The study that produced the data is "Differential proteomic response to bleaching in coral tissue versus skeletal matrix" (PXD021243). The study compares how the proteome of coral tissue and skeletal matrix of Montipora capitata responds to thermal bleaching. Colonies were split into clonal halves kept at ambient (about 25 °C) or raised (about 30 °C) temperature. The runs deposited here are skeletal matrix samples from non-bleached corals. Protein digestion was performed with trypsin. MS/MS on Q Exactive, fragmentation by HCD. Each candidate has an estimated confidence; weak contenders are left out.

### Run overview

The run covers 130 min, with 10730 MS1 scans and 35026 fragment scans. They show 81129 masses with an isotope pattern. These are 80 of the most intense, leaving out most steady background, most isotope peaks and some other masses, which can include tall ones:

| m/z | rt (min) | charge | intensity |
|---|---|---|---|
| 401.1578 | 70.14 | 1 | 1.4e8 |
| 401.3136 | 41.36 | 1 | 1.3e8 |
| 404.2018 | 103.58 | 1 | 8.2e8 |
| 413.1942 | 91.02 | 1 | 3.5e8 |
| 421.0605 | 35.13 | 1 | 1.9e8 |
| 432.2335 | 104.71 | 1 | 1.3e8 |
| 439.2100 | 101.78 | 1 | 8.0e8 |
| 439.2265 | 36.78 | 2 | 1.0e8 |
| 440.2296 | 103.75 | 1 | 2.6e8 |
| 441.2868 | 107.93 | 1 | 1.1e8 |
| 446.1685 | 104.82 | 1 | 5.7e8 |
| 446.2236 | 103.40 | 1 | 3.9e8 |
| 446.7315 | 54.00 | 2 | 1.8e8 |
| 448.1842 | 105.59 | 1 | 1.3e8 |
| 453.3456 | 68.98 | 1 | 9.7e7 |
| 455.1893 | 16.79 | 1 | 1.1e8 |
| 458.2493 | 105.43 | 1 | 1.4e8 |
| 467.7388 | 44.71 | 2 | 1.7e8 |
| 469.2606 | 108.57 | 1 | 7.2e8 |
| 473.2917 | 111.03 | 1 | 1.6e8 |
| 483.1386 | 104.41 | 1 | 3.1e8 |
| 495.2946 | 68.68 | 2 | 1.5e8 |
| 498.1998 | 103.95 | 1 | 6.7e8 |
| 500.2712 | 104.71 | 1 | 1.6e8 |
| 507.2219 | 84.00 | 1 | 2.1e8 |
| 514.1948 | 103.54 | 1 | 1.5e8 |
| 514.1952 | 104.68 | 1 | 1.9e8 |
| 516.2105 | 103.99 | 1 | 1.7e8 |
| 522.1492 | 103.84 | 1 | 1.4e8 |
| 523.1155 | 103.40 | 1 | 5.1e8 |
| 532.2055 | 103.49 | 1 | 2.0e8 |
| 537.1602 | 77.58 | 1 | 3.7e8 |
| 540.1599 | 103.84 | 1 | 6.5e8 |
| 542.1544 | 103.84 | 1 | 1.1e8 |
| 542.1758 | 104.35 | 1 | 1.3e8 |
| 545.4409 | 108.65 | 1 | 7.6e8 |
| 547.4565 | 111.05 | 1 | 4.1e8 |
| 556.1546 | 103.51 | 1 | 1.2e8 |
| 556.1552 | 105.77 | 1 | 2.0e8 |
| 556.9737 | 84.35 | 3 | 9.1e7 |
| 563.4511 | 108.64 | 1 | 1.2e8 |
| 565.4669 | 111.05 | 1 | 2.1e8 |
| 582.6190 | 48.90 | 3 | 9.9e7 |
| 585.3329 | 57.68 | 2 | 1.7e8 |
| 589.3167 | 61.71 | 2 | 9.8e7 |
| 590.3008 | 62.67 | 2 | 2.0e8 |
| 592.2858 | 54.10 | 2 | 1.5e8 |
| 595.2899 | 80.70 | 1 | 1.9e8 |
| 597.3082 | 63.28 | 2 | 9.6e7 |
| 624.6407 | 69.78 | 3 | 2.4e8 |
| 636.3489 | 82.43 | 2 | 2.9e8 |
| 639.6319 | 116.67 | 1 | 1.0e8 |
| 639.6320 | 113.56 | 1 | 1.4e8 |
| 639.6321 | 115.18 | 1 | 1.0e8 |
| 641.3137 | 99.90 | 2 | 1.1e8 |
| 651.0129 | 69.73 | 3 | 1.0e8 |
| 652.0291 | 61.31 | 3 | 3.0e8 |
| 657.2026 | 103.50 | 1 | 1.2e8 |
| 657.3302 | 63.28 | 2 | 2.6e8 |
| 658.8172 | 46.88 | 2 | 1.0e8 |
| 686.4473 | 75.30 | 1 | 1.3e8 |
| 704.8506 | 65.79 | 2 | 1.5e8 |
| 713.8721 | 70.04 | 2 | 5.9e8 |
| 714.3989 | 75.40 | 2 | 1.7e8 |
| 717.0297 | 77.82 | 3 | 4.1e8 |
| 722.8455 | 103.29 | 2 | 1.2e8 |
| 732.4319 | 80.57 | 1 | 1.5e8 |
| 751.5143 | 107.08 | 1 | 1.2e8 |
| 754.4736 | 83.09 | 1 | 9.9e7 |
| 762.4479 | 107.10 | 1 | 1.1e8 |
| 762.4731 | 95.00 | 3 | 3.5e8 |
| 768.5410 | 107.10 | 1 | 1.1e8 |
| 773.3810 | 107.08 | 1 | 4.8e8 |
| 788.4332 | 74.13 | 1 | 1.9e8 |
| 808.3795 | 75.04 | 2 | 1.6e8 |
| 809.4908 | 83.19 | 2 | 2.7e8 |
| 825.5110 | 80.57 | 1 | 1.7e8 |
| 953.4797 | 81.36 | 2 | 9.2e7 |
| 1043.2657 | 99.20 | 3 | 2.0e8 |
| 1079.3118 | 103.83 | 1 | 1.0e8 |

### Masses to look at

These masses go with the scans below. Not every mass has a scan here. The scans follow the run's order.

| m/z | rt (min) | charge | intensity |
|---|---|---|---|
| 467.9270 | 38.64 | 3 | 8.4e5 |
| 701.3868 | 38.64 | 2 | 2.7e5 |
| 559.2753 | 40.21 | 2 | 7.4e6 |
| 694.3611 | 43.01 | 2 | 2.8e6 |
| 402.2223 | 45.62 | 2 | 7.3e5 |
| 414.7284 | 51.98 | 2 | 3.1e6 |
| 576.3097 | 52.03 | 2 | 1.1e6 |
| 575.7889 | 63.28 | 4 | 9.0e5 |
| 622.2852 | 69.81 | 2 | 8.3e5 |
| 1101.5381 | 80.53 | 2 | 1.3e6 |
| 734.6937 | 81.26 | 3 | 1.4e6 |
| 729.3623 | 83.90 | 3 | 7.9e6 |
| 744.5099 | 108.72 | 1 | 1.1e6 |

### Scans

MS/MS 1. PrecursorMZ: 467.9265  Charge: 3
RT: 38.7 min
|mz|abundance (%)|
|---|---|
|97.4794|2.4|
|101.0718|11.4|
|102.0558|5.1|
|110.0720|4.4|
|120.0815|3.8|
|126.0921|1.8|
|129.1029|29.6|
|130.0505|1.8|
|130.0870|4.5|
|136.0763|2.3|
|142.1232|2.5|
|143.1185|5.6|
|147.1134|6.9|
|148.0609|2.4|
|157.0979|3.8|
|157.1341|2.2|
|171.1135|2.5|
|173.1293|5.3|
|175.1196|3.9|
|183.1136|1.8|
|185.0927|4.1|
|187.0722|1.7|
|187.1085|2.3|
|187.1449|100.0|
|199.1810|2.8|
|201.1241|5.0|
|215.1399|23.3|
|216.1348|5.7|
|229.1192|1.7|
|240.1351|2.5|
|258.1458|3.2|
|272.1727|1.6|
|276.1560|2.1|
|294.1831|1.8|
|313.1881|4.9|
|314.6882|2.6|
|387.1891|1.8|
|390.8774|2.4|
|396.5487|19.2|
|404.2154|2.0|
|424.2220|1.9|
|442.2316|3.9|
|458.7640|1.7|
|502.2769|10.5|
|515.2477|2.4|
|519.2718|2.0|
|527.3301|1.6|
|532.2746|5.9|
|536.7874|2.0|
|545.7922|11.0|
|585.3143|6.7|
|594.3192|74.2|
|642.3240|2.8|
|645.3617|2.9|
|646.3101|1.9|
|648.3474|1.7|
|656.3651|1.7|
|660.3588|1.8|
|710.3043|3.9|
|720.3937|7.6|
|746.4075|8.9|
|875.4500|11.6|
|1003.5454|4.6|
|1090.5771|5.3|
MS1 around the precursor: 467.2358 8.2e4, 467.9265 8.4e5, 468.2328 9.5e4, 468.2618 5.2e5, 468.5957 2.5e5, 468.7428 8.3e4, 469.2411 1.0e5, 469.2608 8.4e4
Fragment annotation:
101.07	immonium Q
102.06	immonium E
129.10	y1-H2O
130.09	y1-NH3
147.11	y1
157.10	int PS-CO
185.09	int PS
187.14	a2
215.14	b2
216.13	int SK
258.15	y2-H2O
276.16	y2
294.18	b3-H2O
313.19	int PSK
387.19	y3-NH3
396.55	y10+++
404.22	y3
442.23	int PSKE
502.28	y8++
515.25	y4-NH3
532.27	y4
536.79	y9-H2O++
545.79	y9++
585.31	y10-H2O++
594.32	y10++
645.36	y5
656.37	b6
746.41	y6
875.45	y7
1003.55	y8
1090.58	y9
Peptide: TLPSKETIQQEK (99%)

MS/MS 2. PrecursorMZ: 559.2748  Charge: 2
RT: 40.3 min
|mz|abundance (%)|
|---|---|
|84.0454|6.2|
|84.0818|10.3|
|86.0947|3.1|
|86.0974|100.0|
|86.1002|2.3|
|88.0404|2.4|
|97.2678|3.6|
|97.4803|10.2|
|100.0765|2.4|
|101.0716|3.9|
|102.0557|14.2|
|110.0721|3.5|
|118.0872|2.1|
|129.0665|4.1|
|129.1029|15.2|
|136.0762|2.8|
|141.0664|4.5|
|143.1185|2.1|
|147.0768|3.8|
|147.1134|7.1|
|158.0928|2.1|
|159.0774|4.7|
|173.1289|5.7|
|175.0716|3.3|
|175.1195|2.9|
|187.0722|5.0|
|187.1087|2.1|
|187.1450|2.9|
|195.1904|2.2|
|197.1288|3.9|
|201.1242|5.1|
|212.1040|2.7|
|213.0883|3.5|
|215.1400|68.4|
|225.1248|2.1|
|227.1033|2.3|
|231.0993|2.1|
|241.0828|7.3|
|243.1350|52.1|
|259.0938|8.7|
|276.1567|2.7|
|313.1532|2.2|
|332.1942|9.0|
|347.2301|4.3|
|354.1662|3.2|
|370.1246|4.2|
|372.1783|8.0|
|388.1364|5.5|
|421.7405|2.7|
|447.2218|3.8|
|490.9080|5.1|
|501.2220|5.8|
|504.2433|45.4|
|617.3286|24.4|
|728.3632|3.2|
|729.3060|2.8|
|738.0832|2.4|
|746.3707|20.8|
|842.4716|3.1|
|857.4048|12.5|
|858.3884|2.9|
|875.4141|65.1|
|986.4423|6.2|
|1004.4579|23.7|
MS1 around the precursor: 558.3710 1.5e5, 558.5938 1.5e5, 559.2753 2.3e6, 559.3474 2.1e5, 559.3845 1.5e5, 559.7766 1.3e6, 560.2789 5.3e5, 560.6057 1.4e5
Fragment annotation:
84.05	immonium E-H2O
86.10	immonium L/I
102.06	immonium E
158.09	y1-NH3
175.12	y1
215.14	a2
225.12	b2-H2O
231.10	int EE-CO
241.08	int EE-H2O
243.14	b2
259.09	int EE
354.17	b3-H2O
370.12	int EEE-H2O
372.18	b3
388.14	int EEE
501.22	b4
504.24	y4
617.33	y5
728.36	y6-H2O
746.37	y6
857.40	y7-H2O
858.39	y7-NH3
875.41	y7
986.44	y8-H2O
1004.46	y8
Peptide: LEEELEAER (98%)

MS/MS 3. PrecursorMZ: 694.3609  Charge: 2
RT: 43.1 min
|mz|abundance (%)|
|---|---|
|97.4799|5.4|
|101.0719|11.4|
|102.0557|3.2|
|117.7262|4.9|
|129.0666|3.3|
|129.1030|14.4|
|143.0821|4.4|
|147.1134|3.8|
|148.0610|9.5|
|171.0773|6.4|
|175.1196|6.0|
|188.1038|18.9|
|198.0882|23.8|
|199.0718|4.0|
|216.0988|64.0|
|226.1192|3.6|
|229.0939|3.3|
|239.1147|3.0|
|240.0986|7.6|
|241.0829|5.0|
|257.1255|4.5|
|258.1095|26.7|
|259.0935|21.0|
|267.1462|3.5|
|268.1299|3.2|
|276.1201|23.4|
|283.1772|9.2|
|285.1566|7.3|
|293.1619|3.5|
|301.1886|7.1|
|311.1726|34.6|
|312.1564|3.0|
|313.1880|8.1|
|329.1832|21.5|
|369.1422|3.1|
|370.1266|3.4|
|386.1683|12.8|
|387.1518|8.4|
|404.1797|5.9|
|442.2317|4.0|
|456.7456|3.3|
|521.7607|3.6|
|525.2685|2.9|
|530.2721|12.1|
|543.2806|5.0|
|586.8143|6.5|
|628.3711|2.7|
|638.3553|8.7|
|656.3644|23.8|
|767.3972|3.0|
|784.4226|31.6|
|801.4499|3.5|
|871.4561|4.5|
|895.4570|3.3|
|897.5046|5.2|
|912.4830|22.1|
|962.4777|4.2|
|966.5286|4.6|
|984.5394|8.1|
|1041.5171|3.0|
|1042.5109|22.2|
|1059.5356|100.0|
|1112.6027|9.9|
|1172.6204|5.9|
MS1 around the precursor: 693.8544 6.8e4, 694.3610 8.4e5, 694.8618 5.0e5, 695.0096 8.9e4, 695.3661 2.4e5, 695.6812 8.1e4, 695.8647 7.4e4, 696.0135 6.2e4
Fragment annotation:
101.07	immonium Q
102.06	immonium E
148.06	y1
188.10	a2
198.09	b2-H2O
199.07	b2-NH3
216.10	b2
257.13	int QQ
258.11	y2-H2O
259.09	y2-NH3
276.12	y2
301.19	a3
311.17	b3-H2O
312.16	b3-NH3
313.19	int PSK
329.18	b3
386.17	y3-H2O
387.15	y3-NH3
404.18	y3
442.23	int PSKE
521.76	y9-NH3++
530.27	y9++
543.28	int PSKET
586.81	y10++
656.36	int PSKETI
871.46	b8
962.48	y8
966.53	b9-H2O
984.54	b9
1041.52	y9-H2O
1042.51	y9-NH3
1059.54	y9
1112.60	b10
1172.62	y10
Peptide: NTLPSKETIQQE (99%)

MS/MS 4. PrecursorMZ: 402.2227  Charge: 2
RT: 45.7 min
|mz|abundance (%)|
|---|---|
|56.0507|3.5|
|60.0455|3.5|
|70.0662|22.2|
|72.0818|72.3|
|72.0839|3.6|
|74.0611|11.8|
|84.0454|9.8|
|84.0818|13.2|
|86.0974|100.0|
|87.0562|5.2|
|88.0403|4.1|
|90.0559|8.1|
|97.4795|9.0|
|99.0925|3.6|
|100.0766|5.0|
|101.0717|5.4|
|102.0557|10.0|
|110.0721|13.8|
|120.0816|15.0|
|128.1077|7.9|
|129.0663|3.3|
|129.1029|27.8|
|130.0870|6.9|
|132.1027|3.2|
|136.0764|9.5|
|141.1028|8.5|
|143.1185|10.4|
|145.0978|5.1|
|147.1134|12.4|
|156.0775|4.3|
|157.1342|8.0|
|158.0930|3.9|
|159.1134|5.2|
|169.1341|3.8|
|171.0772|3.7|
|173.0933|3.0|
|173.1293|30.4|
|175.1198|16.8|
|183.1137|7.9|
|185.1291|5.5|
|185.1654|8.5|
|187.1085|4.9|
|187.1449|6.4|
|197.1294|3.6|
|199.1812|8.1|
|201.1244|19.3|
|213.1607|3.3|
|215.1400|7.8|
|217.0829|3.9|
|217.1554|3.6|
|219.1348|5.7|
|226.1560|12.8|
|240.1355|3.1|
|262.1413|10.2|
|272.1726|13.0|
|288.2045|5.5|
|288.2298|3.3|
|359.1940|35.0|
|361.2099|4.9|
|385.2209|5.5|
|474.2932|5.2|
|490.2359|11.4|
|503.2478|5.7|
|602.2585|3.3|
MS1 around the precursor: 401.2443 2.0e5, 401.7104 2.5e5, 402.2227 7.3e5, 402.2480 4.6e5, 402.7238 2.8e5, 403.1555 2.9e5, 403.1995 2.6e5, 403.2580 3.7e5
Fragment annotation:
70.07	immonium P
72.08	immonium V
74.06	immonium T
84.08	immonium K-NH3
86.10	immonium L/I
88.04	immonium D
173.13	a2
183.11	b2-H2O
187.14	int TI-CO
197.13	int TI-H2O
201.12	b2
215.14	int TI
226.16	int PK
262.14	y2
359.19	y3
490.24	y4
Peptide: VTIMPKD (45%)

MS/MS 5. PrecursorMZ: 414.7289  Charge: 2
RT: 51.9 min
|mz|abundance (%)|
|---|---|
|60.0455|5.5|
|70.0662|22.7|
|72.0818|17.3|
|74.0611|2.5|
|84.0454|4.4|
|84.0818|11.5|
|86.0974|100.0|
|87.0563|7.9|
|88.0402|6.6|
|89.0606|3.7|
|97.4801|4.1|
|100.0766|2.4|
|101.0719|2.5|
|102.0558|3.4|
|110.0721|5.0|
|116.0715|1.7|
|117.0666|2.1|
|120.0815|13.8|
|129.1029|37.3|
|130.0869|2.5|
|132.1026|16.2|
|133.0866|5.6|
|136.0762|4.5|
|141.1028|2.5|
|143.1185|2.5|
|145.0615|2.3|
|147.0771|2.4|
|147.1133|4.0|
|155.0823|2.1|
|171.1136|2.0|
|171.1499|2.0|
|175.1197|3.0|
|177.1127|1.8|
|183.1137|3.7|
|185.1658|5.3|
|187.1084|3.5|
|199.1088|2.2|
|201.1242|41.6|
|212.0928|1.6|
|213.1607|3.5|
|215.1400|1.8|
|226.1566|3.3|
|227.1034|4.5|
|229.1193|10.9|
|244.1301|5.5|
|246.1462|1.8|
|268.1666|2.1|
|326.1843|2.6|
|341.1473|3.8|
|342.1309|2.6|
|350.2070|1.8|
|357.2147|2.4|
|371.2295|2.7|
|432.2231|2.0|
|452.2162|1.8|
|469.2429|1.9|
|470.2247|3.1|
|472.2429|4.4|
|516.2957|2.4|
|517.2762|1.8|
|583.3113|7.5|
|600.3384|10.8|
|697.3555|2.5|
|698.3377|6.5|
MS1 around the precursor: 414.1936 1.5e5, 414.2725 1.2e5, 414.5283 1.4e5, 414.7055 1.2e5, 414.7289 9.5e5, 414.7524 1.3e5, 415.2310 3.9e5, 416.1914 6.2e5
Fragment annotation:
70.07	immonium P
84.05	immonium E-H2O
84.08	immonium K-NH3
86.10	immonium L/I
87.06	immonium N
88.04	a1
102.06	immonium E
132.10	y1
199.11	int PE-CO
201.12	a2
226.16	int KP
227.10	int PE
229.12	b2
246.15	y2
341.15	int PEN
357.21	b3
469.24	int KPEN
472.24	y4
583.31	b5
600.34	y5
697.36	b6
Peptide: DLKPENL (15%) / DLKPENI (15%) / DIKPENI (15%) / DIKPENL (15%)
These differ only by I and L, which have the same mass.

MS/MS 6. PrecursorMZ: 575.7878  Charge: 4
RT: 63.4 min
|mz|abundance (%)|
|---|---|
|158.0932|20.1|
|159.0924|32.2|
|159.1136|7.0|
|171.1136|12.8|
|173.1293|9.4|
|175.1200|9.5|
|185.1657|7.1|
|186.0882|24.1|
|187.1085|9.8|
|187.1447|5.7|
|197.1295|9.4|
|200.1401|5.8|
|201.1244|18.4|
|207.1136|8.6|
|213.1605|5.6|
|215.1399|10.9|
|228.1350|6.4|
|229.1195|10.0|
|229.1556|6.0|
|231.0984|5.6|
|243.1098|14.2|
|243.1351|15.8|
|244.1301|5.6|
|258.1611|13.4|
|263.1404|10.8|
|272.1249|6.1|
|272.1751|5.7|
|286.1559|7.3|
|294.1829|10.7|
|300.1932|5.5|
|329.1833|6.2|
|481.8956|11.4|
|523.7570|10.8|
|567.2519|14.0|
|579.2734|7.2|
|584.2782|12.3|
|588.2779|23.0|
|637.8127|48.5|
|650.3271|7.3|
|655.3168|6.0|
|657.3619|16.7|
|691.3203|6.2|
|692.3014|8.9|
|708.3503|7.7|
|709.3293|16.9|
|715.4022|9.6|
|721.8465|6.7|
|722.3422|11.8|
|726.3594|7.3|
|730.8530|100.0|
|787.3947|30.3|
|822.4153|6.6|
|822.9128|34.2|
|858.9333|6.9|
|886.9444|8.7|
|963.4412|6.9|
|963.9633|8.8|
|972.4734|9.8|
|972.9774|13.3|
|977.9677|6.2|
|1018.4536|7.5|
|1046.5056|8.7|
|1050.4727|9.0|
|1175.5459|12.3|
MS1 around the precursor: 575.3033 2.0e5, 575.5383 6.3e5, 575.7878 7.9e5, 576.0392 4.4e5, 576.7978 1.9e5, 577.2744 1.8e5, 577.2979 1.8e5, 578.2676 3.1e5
Fragment annotation: none made
Peptide: no confident match

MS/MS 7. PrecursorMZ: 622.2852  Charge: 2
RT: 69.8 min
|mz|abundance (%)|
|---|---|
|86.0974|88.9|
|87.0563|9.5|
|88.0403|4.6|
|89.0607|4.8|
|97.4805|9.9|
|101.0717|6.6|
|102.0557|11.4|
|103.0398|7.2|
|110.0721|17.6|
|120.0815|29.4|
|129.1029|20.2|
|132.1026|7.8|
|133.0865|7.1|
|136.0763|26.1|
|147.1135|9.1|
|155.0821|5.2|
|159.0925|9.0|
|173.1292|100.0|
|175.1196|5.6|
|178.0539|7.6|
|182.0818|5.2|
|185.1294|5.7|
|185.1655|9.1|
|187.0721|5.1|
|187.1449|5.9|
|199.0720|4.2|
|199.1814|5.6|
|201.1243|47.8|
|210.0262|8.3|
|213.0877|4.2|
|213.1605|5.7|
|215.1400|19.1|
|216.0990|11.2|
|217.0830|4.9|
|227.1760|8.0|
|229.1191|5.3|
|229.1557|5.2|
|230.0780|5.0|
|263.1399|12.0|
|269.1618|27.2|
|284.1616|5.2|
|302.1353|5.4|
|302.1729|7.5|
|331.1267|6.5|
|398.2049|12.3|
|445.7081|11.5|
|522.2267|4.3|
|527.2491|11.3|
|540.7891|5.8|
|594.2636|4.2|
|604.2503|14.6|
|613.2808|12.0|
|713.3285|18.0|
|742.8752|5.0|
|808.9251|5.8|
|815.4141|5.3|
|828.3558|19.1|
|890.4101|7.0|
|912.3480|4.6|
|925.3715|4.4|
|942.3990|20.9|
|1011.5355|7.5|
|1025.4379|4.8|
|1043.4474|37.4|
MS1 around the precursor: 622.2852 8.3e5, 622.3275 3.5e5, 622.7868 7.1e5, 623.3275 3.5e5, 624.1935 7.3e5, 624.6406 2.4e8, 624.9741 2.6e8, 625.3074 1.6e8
Fragment annotation:
86.10	immonium L/I
87.06	immonium N
88.04	immonium D
102.06	immonium E
110.07	immonium H
132.10	y1
159.09	immonium W
173.13	a2
187.14	int LT-CO
201.12	b2
215.14	int LT
216.10	int TN
230.08	int ND
269.16	y2
284.16	b3-H2O
302.17	b3
331.13	int TND
398.20	y3
522.23	y8++
527.25	y4
613.28	precursor-H2O++
713.33	y5
828.36	y6
925.37	y7-NH3
942.40	y7
1025.44	y8-H2O
1043.45	y8
Peptide: SLTNDWEEHL (99%)

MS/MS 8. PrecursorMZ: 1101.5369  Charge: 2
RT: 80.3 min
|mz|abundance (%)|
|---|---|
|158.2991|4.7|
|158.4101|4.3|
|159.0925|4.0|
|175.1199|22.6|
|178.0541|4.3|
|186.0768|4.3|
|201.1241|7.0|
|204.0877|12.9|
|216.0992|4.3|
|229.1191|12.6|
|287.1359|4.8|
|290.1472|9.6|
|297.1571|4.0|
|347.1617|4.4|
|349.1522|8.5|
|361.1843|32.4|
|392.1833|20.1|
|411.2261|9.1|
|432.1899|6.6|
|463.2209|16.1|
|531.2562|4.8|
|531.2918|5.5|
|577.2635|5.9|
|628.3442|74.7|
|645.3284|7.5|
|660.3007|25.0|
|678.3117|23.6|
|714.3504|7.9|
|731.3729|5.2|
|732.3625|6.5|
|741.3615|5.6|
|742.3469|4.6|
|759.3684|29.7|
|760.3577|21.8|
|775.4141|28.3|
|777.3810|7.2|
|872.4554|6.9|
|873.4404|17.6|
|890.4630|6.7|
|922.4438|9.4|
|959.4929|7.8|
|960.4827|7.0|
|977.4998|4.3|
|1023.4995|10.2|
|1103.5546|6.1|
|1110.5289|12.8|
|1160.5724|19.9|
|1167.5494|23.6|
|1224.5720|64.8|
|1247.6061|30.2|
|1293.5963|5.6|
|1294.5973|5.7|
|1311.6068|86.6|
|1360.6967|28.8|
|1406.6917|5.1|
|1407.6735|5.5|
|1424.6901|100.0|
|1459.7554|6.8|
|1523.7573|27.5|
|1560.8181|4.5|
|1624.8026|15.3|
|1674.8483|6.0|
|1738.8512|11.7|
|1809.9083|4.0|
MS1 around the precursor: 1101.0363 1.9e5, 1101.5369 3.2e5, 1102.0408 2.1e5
Fragment annotation:
175.12	y1
201.12	a2
216.10	int NT
229.12	b2
287.14	int ANT
290.15	y2
349.15	int YAN
361.18	y3
392.18	b3
463.22	b4
531.29	y5
577.26	b5
628.34	y6
660.30	b6-H2O
678.31	b6
759.37	b7-H2O
760.36	b7-NH3
775.41	y7
777.38	b7
872.46	b8-H2O
873.44	b8-NH3
890.46	b8
922.44	y8
959.49	b9-H2O
977.50	b9
1023.50	y9
1103.55	y11-CH4SO
1110.53	y10
1160.57	b12-H2O
1167.55	y11
1224.57	y12
1247.61	y13-CH4SO
1293.60	y13-H2O
1294.60	y13-H2O 13C
1311.61	y13
1360.70	y14-CH4SO
1406.69	y14-H2O
1407.67	y14-NH3
1424.69	y14
1459.76	y15-CH4SO
1523.76	y15
1560.82	y16-CH4SO
1624.80	y16
1674.85	y17-CH4SO
1738.85	y17
Peptide: DLYANTVLSGGSTM(+15.99)FPGIADR via the M+1 peak (90%)

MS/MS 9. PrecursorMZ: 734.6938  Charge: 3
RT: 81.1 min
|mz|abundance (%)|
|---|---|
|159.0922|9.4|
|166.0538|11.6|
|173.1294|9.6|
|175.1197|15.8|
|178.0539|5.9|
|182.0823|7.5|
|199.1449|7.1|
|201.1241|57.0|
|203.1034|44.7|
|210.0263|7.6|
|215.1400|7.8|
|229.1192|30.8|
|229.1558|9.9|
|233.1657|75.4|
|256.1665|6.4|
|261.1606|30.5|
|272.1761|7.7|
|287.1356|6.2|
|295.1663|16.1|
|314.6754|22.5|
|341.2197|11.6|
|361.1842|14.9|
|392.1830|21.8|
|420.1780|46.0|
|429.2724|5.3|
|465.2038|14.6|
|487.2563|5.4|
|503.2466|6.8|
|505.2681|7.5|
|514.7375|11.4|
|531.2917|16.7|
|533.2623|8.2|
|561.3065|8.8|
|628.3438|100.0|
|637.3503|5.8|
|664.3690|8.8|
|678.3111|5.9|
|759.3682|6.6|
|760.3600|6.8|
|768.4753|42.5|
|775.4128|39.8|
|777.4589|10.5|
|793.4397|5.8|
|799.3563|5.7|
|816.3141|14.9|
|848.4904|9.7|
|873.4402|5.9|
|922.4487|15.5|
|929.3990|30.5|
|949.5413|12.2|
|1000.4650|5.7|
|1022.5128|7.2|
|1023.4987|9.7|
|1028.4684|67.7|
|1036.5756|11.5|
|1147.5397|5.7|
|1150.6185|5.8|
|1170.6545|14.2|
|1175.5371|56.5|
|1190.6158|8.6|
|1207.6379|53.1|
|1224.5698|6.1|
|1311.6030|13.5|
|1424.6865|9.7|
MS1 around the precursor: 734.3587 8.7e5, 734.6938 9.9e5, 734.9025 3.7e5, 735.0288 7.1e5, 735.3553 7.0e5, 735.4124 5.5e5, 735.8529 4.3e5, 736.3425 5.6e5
Fragment annotation:
175.12	y1
201.12	a2
229.12	b2
287.14	int ANT
314.68	y6++
361.18	y3
392.18	b3
503.25	y9-H2O++
531.29	y5
628.34	y6
678.31	b6
759.37	b7-H2O
760.36	b7-NH3
775.41	y7
873.44	b8-NH3
922.45	y8
1023.50	y9
1224.57	y12
1311.60	y13
1424.69	y14
Peptide: DLYANTVLSGGSTM(+15.99)FPGIADR via the M+1 peak (90%)

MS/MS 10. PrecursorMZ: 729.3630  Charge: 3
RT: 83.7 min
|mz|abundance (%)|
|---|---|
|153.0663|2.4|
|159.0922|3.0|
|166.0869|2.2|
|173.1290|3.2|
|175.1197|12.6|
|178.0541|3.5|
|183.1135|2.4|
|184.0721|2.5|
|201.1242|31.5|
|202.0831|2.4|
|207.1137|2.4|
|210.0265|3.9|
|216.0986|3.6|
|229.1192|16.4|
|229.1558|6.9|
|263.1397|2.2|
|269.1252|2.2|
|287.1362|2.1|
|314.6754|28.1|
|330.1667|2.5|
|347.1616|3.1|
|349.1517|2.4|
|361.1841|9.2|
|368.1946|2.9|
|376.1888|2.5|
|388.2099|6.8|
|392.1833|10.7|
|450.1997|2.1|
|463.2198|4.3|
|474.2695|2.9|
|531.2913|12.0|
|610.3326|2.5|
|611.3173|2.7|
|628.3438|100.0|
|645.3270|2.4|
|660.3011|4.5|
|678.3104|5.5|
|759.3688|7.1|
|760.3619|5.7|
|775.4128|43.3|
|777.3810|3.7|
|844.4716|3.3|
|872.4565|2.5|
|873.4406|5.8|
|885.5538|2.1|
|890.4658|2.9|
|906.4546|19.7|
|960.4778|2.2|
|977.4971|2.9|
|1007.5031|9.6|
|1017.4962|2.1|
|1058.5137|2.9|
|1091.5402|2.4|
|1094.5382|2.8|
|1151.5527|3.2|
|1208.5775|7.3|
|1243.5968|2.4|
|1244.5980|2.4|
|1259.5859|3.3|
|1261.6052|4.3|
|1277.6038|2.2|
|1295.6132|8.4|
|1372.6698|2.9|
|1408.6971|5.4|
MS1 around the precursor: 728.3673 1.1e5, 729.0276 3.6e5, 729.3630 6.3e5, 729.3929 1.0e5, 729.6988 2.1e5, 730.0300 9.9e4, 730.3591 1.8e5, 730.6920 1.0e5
Fragment annotation:
175.12	y1
184.07	int SGG-H2O
201.12	a2
202.08	int SGG
216.10	int NT
229.12	b2
269.13	int ANT-H2O
287.14	int ANT
314.68	y6++
349.15	int YAN
361.18	y3
388.21	y7++
392.18	b3
450.20	int YANT
463.22	b4
474.27	y4
531.29	y5
610.33	y6-H2O
611.32	y6-NH3
628.34	y6
660.30	b6-H2O
678.31	b6
759.37	b7-H2O
775.41	y7
777.38	b7
872.46	b8-H2O
873.44	b8-NH3
890.47	b8
906.45	y8
960.48	b9-NH3
977.50	b9
1007.50	y9
1017.50	b10-NH3
1091.54	b11
1094.54	y10
1151.55	y11
1208.58	y12
1261.61	b13-H2O
1277.60	y13-H2O
1295.61	y13
1408.70	y14
Peptide: DLYANTVLSGGSTMFPGIADR via the M+1 peak (90%)

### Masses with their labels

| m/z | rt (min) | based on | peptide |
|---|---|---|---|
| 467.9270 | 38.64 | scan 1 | TLPSKETIQQEK |
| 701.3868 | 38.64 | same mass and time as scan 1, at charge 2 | TLPSKETIQQEK |
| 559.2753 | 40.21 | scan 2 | LEEELEAER |
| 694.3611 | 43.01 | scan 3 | NTLPSKETIQQE |
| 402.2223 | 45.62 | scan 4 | VTIMPKD (only a guess) |
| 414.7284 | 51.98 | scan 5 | DLKPENL (only a guess) |
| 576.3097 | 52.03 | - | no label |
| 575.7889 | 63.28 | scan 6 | no label |
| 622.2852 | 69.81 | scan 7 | SLTNDWEEHL |
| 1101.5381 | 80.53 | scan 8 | DLYANTVLSGGSTM(+15.99)FPGIADR via the M+1 peak |
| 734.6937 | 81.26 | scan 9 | DLYANTVLSGGSTM(+15.99)FPGIADR via the M+1 peak |
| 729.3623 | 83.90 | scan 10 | DLYANTVLSGGSTMFPGIADR via the M+1 peak |
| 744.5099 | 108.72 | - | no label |